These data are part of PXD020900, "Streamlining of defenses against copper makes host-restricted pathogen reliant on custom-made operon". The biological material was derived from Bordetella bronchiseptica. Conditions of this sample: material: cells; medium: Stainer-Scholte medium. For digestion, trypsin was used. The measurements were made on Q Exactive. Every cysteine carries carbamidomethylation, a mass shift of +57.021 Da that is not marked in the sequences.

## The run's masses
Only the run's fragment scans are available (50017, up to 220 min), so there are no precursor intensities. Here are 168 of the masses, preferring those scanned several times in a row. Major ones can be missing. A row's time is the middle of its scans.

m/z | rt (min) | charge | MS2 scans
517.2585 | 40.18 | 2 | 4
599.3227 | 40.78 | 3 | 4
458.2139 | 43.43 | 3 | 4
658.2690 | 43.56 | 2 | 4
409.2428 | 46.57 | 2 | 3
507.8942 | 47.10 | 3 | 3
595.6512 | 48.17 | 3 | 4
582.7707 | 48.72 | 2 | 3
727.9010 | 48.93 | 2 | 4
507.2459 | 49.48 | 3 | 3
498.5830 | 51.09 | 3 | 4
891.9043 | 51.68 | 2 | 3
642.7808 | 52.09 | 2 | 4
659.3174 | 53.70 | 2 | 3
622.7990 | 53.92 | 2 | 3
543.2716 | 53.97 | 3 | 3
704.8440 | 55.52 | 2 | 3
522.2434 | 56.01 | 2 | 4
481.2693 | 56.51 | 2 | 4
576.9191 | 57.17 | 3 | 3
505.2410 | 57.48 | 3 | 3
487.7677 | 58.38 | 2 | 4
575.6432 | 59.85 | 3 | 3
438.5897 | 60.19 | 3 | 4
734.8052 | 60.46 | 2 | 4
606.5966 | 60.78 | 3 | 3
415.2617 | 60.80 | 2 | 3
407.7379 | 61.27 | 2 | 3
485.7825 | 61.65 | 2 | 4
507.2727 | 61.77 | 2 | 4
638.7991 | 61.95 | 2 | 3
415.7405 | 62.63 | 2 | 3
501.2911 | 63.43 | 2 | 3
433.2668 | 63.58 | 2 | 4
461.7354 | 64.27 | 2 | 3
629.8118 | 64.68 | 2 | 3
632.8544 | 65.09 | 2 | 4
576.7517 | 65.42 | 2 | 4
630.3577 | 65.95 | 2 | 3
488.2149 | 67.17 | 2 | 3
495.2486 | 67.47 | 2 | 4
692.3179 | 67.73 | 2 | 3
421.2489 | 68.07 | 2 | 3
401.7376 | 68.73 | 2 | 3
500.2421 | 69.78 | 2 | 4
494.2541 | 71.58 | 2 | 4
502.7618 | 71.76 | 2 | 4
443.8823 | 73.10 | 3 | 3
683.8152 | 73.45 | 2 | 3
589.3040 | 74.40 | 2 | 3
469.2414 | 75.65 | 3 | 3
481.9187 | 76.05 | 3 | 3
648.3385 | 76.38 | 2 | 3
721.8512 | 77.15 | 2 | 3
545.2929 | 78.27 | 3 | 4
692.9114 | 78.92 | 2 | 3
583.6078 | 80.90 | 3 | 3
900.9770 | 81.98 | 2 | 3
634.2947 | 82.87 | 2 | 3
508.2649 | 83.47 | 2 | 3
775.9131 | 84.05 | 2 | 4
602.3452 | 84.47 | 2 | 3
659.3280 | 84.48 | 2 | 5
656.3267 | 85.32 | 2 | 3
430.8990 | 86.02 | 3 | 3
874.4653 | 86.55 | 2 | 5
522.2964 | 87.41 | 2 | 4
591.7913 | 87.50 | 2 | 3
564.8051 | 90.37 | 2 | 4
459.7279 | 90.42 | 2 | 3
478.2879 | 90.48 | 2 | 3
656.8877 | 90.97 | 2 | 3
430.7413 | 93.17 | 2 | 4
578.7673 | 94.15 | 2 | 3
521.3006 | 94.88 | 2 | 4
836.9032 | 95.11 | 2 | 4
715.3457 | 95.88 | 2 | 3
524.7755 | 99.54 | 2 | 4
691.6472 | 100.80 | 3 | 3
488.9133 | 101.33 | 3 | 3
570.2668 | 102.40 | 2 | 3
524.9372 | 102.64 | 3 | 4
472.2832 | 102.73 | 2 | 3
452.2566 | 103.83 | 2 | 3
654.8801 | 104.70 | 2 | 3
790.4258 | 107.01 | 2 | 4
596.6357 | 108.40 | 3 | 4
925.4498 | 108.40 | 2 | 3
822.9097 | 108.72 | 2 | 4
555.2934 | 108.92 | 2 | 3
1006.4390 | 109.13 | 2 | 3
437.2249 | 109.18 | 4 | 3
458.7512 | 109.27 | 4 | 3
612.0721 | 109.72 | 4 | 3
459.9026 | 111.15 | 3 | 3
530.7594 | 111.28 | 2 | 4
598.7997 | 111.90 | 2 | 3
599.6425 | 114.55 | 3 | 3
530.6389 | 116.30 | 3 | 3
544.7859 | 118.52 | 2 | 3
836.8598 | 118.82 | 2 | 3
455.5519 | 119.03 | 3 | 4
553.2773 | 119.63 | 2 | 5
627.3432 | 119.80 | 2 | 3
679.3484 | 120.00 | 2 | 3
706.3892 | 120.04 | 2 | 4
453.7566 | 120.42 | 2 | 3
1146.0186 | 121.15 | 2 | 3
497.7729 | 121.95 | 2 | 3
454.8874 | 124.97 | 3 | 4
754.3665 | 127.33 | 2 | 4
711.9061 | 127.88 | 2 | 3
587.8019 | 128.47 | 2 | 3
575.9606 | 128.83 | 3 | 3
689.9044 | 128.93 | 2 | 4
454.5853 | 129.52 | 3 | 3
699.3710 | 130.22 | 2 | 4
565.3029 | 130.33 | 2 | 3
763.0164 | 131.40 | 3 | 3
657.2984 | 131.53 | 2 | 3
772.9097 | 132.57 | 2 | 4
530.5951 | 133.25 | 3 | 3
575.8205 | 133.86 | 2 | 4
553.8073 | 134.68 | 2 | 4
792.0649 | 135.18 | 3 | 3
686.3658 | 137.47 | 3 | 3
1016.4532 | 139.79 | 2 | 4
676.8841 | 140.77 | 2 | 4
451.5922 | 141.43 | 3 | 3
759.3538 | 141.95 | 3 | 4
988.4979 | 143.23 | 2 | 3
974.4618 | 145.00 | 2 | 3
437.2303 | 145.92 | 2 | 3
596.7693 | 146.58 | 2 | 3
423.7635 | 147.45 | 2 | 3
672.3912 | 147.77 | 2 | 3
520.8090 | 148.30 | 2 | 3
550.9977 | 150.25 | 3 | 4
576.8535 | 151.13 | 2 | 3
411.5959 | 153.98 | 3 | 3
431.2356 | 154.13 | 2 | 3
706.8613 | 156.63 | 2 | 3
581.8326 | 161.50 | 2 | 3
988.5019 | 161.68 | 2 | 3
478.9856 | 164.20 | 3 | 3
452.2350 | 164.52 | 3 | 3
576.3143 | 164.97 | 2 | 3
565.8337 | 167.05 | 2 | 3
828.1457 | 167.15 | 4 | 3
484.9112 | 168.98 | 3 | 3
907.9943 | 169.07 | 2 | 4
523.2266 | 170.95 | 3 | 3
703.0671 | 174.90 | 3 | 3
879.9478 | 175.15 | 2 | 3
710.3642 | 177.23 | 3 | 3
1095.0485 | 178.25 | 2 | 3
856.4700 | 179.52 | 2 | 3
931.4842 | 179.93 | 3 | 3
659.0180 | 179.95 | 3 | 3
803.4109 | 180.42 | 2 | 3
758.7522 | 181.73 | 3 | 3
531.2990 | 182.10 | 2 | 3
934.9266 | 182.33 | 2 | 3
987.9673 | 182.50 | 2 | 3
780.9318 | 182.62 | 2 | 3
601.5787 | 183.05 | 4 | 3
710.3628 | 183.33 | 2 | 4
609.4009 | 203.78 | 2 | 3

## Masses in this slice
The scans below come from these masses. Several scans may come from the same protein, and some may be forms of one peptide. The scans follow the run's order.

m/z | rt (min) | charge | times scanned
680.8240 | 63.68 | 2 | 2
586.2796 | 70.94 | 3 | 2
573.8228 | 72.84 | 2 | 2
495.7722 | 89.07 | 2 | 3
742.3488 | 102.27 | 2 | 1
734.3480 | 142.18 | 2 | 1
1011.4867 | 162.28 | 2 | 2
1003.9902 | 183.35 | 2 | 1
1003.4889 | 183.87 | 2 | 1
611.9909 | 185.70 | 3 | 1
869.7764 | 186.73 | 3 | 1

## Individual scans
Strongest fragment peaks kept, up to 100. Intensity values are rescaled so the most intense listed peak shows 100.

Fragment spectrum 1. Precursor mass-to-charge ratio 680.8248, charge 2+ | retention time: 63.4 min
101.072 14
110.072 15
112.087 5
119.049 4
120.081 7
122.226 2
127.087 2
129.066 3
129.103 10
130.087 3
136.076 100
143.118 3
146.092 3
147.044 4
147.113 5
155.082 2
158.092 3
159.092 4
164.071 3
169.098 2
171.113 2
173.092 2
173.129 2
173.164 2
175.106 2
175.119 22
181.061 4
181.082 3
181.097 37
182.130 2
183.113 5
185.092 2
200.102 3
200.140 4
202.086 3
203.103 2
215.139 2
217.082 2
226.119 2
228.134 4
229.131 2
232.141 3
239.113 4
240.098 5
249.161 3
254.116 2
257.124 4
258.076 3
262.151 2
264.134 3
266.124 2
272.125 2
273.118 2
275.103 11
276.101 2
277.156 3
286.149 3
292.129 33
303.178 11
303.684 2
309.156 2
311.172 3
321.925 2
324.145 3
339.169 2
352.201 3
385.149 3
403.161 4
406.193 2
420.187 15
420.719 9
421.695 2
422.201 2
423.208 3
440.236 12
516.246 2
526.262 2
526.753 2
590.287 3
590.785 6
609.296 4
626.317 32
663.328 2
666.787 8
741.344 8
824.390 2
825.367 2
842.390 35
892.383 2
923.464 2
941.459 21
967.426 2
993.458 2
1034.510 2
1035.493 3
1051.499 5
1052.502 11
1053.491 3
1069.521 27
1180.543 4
Ranking:
* YQQVTDWHQR (prob. 0.99)
Source protein: Glutamyl-tRNA(Gln) amidotransferase subunit A (gatA, Q7WEV1)
Fragment ions:
mz,ion
101.072,imm Q
110.072,imm H
112.087,imm R-NH3
136.076,imm Y
158.092,y1-NH3
159.092,imm W
175.119,y1
200.140,int(QV-CO)
217.082,int(TD)
228.134,int(QV)
229.131,int(QQ-CO)
257.124,int(QQ)
264.134,a2
266.124,int(HQ)
275.103,b2-NH3
286.149,y2-NH3
292.129,b2
303.178,y2
324.145,int(WH)
403.161,b3-NH3
420.187,b3
421.695,y6++
422.201,y6++ iso1
423.208,y3-NH3
440.236,y3
526.262,y8-H2O++
526.753,y8-NH3++
590.287,y9-H2O++
590.785,y9-NH3++
609.296,y4-NH3
626.317,y4
741.344,y5
825.367,y6-NH3
842.390,y6
941.459,y7
1051.499,y8-H2O
1052.502,y8-NH3
1069.521,y8
1180.543,y9-NH3

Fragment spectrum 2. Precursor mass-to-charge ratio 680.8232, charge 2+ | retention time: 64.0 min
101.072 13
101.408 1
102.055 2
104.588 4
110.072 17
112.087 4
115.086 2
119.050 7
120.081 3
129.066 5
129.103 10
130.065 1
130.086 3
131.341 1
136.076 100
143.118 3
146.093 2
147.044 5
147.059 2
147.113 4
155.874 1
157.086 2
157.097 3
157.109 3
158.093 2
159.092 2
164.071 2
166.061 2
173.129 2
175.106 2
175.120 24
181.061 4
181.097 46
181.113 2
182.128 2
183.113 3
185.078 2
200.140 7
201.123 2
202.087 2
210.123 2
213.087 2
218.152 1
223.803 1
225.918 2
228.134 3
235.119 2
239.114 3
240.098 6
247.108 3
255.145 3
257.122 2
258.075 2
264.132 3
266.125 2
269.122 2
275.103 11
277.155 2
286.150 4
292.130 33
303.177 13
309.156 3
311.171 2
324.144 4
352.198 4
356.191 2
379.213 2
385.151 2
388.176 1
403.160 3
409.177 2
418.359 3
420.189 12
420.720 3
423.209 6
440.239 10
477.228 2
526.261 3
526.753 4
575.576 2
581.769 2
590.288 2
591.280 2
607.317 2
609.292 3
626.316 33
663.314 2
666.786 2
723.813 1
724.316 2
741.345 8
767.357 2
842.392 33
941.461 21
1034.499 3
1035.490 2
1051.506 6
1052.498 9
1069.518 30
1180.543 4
The same precursor as scan 1. Shared peaks include that scan's y1, y2, y3, y4, y5, y6, y7 and y8.
Ranking:
* YQQVTDWHQR (prob. 0.99)
Source protein: Glutamyl-tRNA(Gln) amidotransferase subunit A (gatA, Q7WEV1)
Fragment ions:
mz,ion
101.072,imm Q
110.072,imm H
112.087,imm R-NH3
136.076,imm Y
157.109,y1-H2O
158.093,y1-NH3
159.092,imm W
173.129,int(VT-CO)
175.120,y1
183.113,int(VT-H2O)
200.140,int(QV-CO)
201.123,int(VT)
228.134,int(QV)
264.132,a2
266.125,int(HQ)
275.103,b2-NH3
286.150,y2-NH3
292.130,b2
303.177,y2
324.144,int(WH)
356.191,int(QQV)
403.160,b3-NH3
420.189,b3
423.209,y3-NH3
440.239,y3
526.261,y8-H2O++
526.753,y8-NH3++
590.288,y9-H2O++
609.292,y4-NH3
626.316,y4
724.316,y5-NH3
741.345,y5
842.392,y6
941.461,y7
1051.506,y8-H2O
1052.498,y8-NH3
1069.518,y8
1180.543,y9-NH3

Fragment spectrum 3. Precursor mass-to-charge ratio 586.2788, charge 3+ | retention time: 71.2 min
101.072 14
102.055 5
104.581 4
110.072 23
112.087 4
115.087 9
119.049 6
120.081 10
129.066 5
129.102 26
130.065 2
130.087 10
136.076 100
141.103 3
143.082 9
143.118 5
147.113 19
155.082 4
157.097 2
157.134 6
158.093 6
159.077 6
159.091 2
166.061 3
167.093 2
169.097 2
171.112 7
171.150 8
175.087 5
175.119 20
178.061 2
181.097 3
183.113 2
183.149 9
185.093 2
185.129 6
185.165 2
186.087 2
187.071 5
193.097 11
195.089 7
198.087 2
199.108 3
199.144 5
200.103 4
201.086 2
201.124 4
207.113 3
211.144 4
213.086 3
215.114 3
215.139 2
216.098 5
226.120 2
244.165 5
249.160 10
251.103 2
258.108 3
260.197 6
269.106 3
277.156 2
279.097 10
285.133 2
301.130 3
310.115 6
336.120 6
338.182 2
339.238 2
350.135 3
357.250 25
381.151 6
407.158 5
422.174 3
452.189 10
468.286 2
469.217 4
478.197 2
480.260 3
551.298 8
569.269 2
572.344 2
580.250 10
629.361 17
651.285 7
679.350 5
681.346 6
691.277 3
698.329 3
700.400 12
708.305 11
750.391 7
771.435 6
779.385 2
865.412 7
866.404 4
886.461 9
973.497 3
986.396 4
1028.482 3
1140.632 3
Ranking:
* GHDAAQAGYDAAGSQPLK (prob. 0.99)
Source protein: Glutamyl-tRNA(Gln) amidotransferase subunit A (gatA, Q7WEV1)
Fragment ions:
mz,ion
101.072,imm Q
110.072,imm H
115.087,int(AA-CO)
129.066,int(AG)
129.102,y1-H2O
130.087,y1-NH3
136.076,imm Y
143.082,int(AA)
147.113,y1
159.077,int(DA-CO)
167.093,a2
183.149,int(PL-CO)
187.071,int(DA)
195.089,b2
198.087,int(SQ-H2O)
200.103,int(AQ)
211.144,int(PL)
216.098,int(SQ)
226.120,int(QP)
251.103,int(YD-CO)
258.108,int(DAA)
260.197,y2
279.097,int(YD)
310.115,b3
336.120,int(GYD)
339.238,y3-H2O
350.135,int(YDA)
357.250,y3
381.151,b4
407.158,int(AGYD)
452.189,b5
468.286,y4-NH3
572.344,y5
580.250,b6
629.361,y6
651.285,b7
691.277,b8-NH3
700.400,y7
708.305,b8
771.435,y8
886.461,y9
986.396,b10

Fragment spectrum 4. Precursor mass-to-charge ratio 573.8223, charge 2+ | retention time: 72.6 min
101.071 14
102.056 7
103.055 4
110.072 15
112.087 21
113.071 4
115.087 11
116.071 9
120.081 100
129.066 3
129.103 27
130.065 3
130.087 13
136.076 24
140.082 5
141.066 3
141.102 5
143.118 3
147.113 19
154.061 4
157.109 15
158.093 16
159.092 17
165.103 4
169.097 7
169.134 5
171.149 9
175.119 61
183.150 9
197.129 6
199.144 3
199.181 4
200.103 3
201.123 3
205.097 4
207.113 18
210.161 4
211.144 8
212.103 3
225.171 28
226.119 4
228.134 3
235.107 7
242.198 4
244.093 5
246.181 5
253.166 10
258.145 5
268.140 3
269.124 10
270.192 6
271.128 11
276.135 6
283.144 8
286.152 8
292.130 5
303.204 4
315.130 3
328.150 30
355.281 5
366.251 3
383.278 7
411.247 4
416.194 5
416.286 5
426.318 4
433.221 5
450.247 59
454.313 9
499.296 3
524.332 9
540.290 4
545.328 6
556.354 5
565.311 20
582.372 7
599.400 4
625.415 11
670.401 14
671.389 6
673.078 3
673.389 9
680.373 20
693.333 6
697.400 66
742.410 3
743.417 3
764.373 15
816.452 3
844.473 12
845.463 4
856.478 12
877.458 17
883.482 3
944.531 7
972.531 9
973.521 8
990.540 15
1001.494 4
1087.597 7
Ranking:
* RLIAQDFQR (prob. 0.99)
Source protein: Glutamyl-tRNA(Gln) amidotransferase subunit A (gatA, Q7WEV1)
Fragment ions:
mz,ion
101.071,imm Q
112.087,imm R-NH3
120.081,imm F
157.109,y1-H2O
158.093,y1-NH3
175.119,y1
200.103,int(AQ)
242.198,a2
244.093,int(QD)
253.166,b2-NH3
270.192,b2
276.135,int(FQ)
283.144,y4++
286.152,y2-NH3
315.130,int(AQD)
355.281,a3
366.251,b3-NH3
383.278,b3
426.318,a4
433.221,y3-NH3
450.247,y3
454.313,b4
565.311,prec-NH3++
582.372,b5
680.373,b6-NH3
693.333,y5
697.400,b6
764.373,y6
844.473,b7
877.458,y7
944.531,a8
972.531,b8
973.521,y8-NH3
990.540,y8

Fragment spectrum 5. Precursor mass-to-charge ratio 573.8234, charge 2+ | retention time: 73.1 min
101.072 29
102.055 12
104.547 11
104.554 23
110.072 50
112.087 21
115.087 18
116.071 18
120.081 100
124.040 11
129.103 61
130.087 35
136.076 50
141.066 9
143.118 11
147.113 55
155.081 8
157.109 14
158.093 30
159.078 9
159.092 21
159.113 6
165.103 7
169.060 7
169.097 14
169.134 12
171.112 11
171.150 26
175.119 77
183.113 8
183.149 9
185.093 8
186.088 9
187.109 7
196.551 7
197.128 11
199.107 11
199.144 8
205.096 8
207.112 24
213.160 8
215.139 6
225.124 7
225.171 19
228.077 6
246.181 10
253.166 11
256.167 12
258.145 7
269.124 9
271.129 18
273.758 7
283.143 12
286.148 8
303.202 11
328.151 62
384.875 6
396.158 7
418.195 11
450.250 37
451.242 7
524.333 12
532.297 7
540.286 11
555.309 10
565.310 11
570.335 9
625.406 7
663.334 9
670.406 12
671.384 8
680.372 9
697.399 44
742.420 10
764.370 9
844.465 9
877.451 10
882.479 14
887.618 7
The same precursor as scan 4. The peaks in common include scan 4's b6, b7, y1, y3, y4++, y6 and y7.
Ranking:
* RLIAQDFQR (prob. 0.99)
Source protein: Glutamyl-tRNA(Gln) amidotransferase subunit A (gatA, Q7WEV1)
Fragment ions:
mz,ion
101.072,imm Q
112.087,imm R-NH3
120.081,imm F
157.109,y1-H2O
158.093,y1-NH3
175.119,y1
253.166,b2-NH3
283.143,y4++
286.148,y2-NH3
450.250,y3
565.310,prec-NH3++
680.372,b6-NH3
697.399,b6
764.370,y6
844.465,b7
877.451,y7

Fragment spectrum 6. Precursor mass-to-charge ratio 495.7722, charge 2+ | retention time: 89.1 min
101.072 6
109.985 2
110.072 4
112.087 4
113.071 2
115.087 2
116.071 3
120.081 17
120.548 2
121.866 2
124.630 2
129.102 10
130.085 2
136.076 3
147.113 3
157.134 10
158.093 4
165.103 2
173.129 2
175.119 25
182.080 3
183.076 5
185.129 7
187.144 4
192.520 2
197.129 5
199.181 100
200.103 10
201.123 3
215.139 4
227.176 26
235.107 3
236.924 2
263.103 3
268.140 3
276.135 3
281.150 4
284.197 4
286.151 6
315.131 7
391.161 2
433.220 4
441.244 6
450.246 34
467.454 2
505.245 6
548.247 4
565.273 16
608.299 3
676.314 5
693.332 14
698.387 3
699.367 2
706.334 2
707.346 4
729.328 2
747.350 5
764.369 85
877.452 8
Compared with scan 4, the neutral mass is about 156.10 Da lighter. Shared peaks include that scan's y1, y3, y5, y6 and y7. Moved by the same mass: scan 4's b3 to 227.176 (b2 here).
Ranking:
* LIAQDFQR (prob. 0.99)
Source protein: Glutamyl-tRNA(Gln) amidotransferase subunit A (gatA, Q7WEV1)
Fragment ions:
mz,ion
101.072,imm Q
112.087,imm R-NH3
120.081,imm F
157.134,int(IA-CO)
158.093,y1-NH3
175.119,y1
185.129,int(IA)
199.181,a2
200.103,int(AQ)
227.176,b2
235.107,int(DF-CO)
263.103,int(DF)
276.135,int(FQ)
286.151,y2-NH3
315.131,int(AQD)
391.161,int(QDF)
433.220,y3-NH3
450.246,y3
548.247,y4-NH3
565.273,y4
693.332,y5
764.369,y6
877.452,y7

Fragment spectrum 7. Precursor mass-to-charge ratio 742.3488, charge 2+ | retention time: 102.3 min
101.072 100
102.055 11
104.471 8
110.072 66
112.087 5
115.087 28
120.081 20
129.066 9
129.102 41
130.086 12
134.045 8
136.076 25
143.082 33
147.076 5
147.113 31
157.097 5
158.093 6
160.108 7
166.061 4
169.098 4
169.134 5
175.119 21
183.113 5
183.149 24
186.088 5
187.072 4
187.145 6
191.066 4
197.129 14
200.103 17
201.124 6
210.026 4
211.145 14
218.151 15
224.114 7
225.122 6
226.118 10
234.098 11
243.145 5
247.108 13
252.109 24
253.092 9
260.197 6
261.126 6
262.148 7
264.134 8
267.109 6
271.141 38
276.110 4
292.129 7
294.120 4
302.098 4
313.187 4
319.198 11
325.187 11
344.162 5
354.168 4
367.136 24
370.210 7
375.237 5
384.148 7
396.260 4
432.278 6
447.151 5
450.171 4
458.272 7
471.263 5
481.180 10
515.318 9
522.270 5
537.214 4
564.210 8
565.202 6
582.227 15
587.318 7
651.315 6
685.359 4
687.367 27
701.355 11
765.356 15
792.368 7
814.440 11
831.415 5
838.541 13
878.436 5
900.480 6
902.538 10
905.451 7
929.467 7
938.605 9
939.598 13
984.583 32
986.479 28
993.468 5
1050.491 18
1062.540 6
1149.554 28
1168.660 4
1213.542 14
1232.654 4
Ranking:
* AAQYGDLNEM(+15.99)ISR (prob. 0.99)
Source protein: Glutamyl-tRNA(Gln) amidotransferase subunit A (gatA, Q7WEV1)
Fragment ions:
mz,ion
101.072,imm Q
102.055,imm E
112.087,imm R-NH3
115.087,a2
136.076,imm Y
143.082,b2
158.093,y1-NH3
175.119,y1
243.145,a3
262.148,y2
271.141,b3
375.237,y3
458.272,y4-CH4SO
522.270,y4
587.318,y5-CH4SO
651.315,y5
701.355,y6-CH4SO
765.356,y6
814.440,y7-CH4SO
878.436,y7
929.467,y8-CH4SO
993.468,y8
1050.491,y9
1149.554,y10-CH4SO
1213.542,y10
Likely co-fragmented peptide: GGHDNTPIIM(+15.99)LTAK (2+), giving y1 147.113, y2 218.151, b3 252.109, y3 319.198, b4 367.136, b5 481.180, b6 582.227, b8 792.368, y8 902.538, b9 905.451, y11 1232.654

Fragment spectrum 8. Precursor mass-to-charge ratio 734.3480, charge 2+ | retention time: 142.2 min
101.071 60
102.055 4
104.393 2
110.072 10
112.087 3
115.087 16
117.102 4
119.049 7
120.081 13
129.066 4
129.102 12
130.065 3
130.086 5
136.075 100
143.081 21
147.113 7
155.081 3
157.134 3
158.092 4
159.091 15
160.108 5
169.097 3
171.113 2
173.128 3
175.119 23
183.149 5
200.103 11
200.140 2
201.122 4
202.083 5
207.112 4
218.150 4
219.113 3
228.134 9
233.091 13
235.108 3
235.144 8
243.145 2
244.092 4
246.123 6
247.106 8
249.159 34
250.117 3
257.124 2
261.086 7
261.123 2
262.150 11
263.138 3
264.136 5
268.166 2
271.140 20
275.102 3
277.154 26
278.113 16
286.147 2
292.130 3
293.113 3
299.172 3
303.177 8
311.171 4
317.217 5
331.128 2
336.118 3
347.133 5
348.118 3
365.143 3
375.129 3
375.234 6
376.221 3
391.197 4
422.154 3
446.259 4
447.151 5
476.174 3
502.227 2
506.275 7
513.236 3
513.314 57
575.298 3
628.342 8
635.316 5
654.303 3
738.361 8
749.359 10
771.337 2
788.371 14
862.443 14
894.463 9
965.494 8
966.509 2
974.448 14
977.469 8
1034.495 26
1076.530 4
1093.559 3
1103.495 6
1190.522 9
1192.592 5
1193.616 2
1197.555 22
Against scan 7, the neutral mass is about 16.00 Da lighter. The peaks in common include that scan's b2, b3, y1, y2 and y3. Moved by the same mass: scan 7's y4 to 506.275, y5 to 635.316, y6 to 749.359, y7 to 862.443, y8 to 977.469.
Ranking:
* AAQYGDLNEMISR (prob. 0.99)
Source protein: Glutamyl-tRNA(Gln) amidotransferase subunit A (gatA, Q7WEV1)
Fragment ions:
mz,ion
101.071,imm Q
102.055,imm E
112.087,imm R-NH3
115.087,a2
136.075,imm Y
143.081,b2
158.092,y1-NH3
175.119,y1
243.145,a3
262.150,y2
271.140,b3
336.118,int(YGD)
375.234,y3
506.275,y4
635.316,y5
654.303,y11-H2O++
749.359,y6
862.443,y7
977.469,y8
1034.495,y9
1197.555,y10
Likely co-fragmented peptide: YNSEWCDPLGAR (2+), giving b2 278.113, y3 303.177, b3 365.143, y5 513.314, y6 628.342, y7 788.371, y8 974.448, y9 1103.495, y10 1190.522

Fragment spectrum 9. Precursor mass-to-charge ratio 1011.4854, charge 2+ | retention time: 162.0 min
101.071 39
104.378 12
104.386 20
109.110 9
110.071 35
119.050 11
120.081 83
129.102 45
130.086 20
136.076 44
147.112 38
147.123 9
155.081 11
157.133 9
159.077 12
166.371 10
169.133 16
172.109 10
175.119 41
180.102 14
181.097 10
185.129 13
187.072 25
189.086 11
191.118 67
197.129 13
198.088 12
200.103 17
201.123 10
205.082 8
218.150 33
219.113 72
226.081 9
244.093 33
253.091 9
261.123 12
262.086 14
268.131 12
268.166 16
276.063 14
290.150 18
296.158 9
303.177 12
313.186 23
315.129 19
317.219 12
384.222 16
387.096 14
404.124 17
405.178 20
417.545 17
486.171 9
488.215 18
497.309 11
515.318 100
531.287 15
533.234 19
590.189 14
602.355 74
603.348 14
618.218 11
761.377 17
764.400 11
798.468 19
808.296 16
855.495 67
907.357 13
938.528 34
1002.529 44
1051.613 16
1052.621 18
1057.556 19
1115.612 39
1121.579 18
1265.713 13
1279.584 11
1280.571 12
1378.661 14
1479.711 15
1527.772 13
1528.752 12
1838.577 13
Ranking:
* AFADQCDVIM(+15.99)GPVSPTVAK (prob. 0.99)
Source protein: Glutamyl-tRNA(Gln) amidotransferase subunit A (gatA, Q7WEV1)
Fragment ions:
mz,ion
101.071,imm Q
120.081,imm F
129.102,y1-H2O
130.086,y1-NH3
147.112,y1
155.081,int(GP)
159.077,int(AD-CO)
169.133,int(PV-CO)
187.072,int(AD)
191.118,a2
197.129,int(PV)
201.123,y2-NH3
218.150,y2
219.113,b2
244.093,int(DQ)
276.063,int(CD)
290.150,b3
315.129,int(ADQ)
317.219,y3
404.124,int(DQC)
405.178,b4
488.215,int(CDVI)
497.309,y5-H2O
515.318,y5
533.234,b5
602.355,y6
798.468,y8
808.296,b7
855.495,y9
907.357,b8
938.528,y10-CH4SO
1002.529,y10
1051.613,y11-CH4SO
1052.621,y11-CH4SO iso1
1115.612,y11
1265.713,y13-CH4SO

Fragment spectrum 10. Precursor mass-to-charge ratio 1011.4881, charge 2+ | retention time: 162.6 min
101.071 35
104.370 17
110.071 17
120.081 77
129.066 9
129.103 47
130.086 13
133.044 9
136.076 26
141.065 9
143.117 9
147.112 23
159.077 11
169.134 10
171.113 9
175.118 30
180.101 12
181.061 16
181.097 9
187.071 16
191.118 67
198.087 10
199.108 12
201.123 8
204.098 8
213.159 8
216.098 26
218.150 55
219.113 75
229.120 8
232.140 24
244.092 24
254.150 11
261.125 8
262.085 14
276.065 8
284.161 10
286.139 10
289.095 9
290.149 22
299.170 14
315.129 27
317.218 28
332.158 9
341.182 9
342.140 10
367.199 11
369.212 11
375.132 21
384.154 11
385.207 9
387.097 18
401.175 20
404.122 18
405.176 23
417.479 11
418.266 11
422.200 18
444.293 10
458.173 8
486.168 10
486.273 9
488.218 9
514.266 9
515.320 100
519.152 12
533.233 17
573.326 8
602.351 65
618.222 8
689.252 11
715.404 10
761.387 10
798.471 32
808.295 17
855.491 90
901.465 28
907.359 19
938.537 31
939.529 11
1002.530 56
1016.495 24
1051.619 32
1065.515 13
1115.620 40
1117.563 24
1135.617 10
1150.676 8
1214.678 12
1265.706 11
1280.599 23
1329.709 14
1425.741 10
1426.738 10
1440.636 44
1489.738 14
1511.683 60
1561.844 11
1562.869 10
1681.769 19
The same precursor as scan 9. Shared peaks include scan 9's y2, y3, y5, y6, y8, y9, y10 and y11.
Ranking:
* AFADQCDVIM(+15.99)GPVSPTVAK (prob. 0.99)
Source protein: Glutamyl-tRNA(Gln) amidotransferase subunit A (gatA, Q7WEV1)
Fragment ions:
mz,ion
101.071,imm Q
120.081,imm F
129.103,y1-H2O
130.086,y1-NH3
133.044,imm C(cam)
143.117,int(VA-CO)
147.112,y1
159.077,int(AD-CO)
171.113,int(VA)
181.097,int(PT-H2O)
187.071,int(AD)
191.118,a2
199.108,int(PT)
201.123,y2-NH3
213.159,int(VI)
216.098,int(DQ-CO)
218.150,y2
219.113,b2
244.092,int(DQ)
254.150,int(GPV)
261.125,int(IM(+15.99))
276.065,int(CD)
284.161,int(PVS)
286.139,int(SPT)
289.095,int(QC)
290.149,b3
315.129,int(ADQ)
317.218,y3
341.182,int(GPVS)
369.212,int(PTVA)
375.132,int(CDV)
385.207,int(VSPT)
404.122,int(DQC)
405.176,b4
418.266,y4
488.218,int(CDVI)
515.320,y5
519.152,int(DQCD)
533.233,b5
602.351,y6
798.471,y8
808.295,b7
855.491,y9
907.359,b8
1002.530,y10
1051.619,y11-CH4SO
1115.620,y11
1150.676,y12-CH4SO
1214.678,y12
1265.706,y13-CH4SO
1329.709,y13
1425.741,y14-CH4SO
1426.738,y14-CH4SO iso1
1489.738,y14

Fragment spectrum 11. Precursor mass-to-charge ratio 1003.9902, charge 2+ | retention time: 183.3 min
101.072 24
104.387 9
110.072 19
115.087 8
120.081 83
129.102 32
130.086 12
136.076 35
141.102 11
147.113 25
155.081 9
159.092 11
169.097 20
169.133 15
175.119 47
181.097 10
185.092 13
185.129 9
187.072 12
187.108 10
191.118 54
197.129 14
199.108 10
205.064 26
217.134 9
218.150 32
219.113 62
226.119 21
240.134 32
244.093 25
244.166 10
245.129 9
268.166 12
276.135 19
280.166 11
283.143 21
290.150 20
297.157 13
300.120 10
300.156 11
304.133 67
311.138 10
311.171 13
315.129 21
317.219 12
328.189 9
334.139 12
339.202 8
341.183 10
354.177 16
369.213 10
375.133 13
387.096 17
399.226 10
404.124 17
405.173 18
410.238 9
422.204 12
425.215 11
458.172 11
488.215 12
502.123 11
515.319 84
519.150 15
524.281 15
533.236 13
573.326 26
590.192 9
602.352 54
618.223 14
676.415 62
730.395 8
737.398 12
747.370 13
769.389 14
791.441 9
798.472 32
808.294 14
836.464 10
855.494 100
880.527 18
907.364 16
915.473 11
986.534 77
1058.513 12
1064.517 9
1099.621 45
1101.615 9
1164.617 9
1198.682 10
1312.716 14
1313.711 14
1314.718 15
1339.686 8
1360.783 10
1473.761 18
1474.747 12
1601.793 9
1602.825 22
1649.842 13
Ranking:
* AFADQCDVIMGPVSPTVAK picked at isotope +1 (prob. 0.99)
Source protein: Glutamyl-tRNA(Gln) amidotransferase subunit A (gatA, Q7WEV1)
Fragment ions:
mz,ion
101.072,imm Q
120.081,imm F
129.102,y1-H2O
130.086,y1-NH3
147.113,y1
191.118,a2
218.150,y2
219.113,b2
290.150,b3
315.129,int(ADQ)
317.219,y3
328.189,int(DVI)
334.139,int(FAD)
341.183,int(GPVS)
369.213,int(PTVA)
375.133,int(CDV)
404.124,int(DQC)
405.173,b4
488.215,int(CDVI)
515.319,y5
519.150,int(DQCD)
533.236,b5
602.352,y6
798.472,y8
808.294,b7
855.494,y9
907.364,b8
986.534,y10
1099.621,y11
1198.682,y12
1313.711,y13
1314.718,y13 iso1
1601.793,y15

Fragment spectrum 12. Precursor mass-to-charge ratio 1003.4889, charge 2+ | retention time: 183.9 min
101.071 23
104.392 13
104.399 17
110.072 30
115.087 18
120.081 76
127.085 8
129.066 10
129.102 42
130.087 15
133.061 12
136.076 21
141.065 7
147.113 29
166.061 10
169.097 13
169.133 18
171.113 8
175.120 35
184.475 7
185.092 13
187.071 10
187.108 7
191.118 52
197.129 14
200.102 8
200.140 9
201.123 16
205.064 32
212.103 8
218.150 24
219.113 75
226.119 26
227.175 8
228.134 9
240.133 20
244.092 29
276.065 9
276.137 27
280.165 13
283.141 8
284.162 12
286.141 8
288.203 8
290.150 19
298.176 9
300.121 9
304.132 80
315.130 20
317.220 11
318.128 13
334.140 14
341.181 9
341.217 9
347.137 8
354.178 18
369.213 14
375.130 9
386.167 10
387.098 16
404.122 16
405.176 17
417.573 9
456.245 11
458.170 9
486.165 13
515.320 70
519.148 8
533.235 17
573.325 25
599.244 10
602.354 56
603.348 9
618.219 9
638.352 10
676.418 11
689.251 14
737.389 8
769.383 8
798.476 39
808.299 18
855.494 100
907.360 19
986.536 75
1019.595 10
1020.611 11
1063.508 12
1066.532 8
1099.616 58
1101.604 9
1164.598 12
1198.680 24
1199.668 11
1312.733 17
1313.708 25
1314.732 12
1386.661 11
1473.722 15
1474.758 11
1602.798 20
Against scan 9, this peptide measures about 15.99 Da lighter. The peaks in common include that scan's b8, y1, y2, y3, y5, y6, y8 and y9. Shifted by that mass: that scan's y10 to 986.536, y11 to 1099.616.
Ranking:
* AFADQCDVIMGPVSPTVAK (prob. 0.99)
Source protein: Glutamyl-tRNA(Gln) amidotransferase subunit A (gatA, Q7WEV1)
Fragment ions:
mz,ion
101.071,imm Q
120.081,imm F
129.102,y1-H2O
130.087,y1-NH3
147.113,y1
169.097,int(VS-H2O)
169.133,int(PV-CO)
171.113,int(VA)
185.092,int(SP)
187.071,int(AD)
187.108,int(VS)
191.118,a2
197.129,int(PV)
200.140,y2-H2O
201.123,y2-NH3
218.150,y2
219.113,b2
244.092,int(DQ)
276.065,int(CD)
280.165,int(PTV-H2O)
284.162,int(PVS)
286.141,int(SPT)
290.150,b3
298.176,int(PTV)
315.130,int(ADQ)
317.220,y3
334.140,int(FAD)
341.181,int(GPVS)
369.213,int(PTVA)
404.122,int(DQC)
405.176,b4
515.320,y5
519.148,int(DQCD)
533.235,b5
602.354,y6
798.476,y8
808.299,b7
855.494,y9
907.360,b8
986.536,y10
1099.616,y11
1198.680,y12
1313.708,y13

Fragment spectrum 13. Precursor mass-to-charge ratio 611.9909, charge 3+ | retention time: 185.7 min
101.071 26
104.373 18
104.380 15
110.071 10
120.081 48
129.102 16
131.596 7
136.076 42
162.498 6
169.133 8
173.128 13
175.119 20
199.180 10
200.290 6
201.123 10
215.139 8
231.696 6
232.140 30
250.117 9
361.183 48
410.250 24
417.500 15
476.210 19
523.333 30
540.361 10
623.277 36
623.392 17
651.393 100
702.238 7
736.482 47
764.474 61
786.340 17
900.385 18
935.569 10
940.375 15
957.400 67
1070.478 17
Ranking:
* RPVGLQIIGNYFDEGR (prob. 0.99)
Source protein: Glutamyl-tRNA(Gln) amidotransferase subunit A (gatA, Q7WEV1)
Fragment ions:
mz,ion
101.071,imm Q
120.081,imm F
136.076,imm Y
175.119,y1
232.140,y2
361.183,y3
410.250,b4
476.210,y4
523.333,b5
623.277,y5
651.393,b6
736.482,a7
764.474,b7
786.340,y6
900.385,y7
940.375,y8-NH3
957.400,y8
1070.478,y9

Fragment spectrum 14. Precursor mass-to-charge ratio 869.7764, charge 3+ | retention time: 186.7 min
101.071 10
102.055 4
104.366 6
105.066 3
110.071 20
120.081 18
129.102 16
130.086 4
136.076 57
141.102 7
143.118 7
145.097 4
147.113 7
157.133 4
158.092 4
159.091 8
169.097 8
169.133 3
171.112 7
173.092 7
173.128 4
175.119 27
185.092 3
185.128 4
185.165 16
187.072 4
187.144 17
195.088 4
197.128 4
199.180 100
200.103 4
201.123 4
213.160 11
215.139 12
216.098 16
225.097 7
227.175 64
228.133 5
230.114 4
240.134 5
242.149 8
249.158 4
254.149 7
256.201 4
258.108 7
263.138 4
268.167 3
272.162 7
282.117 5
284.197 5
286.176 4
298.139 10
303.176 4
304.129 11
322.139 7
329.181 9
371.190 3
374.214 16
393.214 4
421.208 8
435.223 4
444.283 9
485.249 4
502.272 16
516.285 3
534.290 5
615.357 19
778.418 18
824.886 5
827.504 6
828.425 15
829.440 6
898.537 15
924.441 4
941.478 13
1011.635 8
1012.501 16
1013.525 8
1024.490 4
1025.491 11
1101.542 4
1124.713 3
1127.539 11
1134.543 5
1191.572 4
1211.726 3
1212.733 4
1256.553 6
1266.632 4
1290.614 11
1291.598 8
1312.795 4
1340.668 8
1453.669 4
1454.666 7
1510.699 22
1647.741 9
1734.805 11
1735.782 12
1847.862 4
Ranking:
* ILIGTYVLSHGYYDAYYLQAQR (prob. 0.99)
Source protein: Glutamyl-tRNA(Gln) amidotransferase subunit A (gatA, Q7WEV1)
Fragment ions:
mz,ion
101.071,imm Q
110.071,imm H
136.076,imm Y
143.118,int(IG-CO)
158.092,y1-NH3
171.112,int(IG)
173.128,int(LS-CO)
175.119,y1
185.165,int(VL-CO)
187.072,int(DA)
195.088,int(HG)
199.180,a2
200.103,int(QA)
201.123,int(LS)
213.160,int(VL)
225.097,int(SH)
227.175,b2
242.149,int(LQ)
254.149,int(IGT-H2O)
263.138,int(YV)
272.162,int(IGT)
282.117,int(SHG)
284.197,int(LIG)
303.176,y2
304.129,int(GTY-H2O)
322.139,int(GTY)
374.214,y3
421.208,int(GTYV)
435.223,int(IGTY)
485.249,y4-NH3
502.272,y4
615.357,y5
778.418,y6
924.441,y15++
941.478,y7
1012.501,y8
1127.539,y9
1134.543,y19++
1290.614,y10
1453.669,y11
1510.699,y12
1647.741,y13
1734.805,y14
1847.862,y15

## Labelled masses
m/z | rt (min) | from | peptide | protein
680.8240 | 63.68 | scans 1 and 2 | YQQVTDWHQR | gatA
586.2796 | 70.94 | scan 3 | GHDAAQAGYDAAGSQPLK | gatA
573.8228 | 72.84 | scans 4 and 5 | RLIAQDFQR | gatA
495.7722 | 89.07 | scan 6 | LIAQDFQR | gatA
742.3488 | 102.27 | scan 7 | AAQYGDLNEM(+15.99)ISR | gatA
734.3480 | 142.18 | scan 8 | AAQYGDLNEMISR | gatA
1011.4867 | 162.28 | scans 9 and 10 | AFADQCDVIM(+15.99)GPVSPTVAK | gatA
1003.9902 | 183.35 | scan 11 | AFADQCDVIMGPVSPTVAK picked at isotope +1 | gatA
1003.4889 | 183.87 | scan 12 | AFADQCDVIMGPVSPTVAK | gatA
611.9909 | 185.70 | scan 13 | RPVGLQIIGNYFDEGR | gatA
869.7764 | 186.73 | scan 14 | ILIGTYVLSHGYYDAYYLQAQR | gatA

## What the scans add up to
- Scans 1, 2, 3, 4, 5, 6, 7, 8, 9, 10, 11, 12, 13 and 14: 8 peptides of Glutamyl-tRNA(Gln) amidotransferase subunit A (gatA, Q7WEV1). These scans cover residues 260-277, 353-365, 379-400, 403-430, 473-488 and 496-505 of its 512 residues.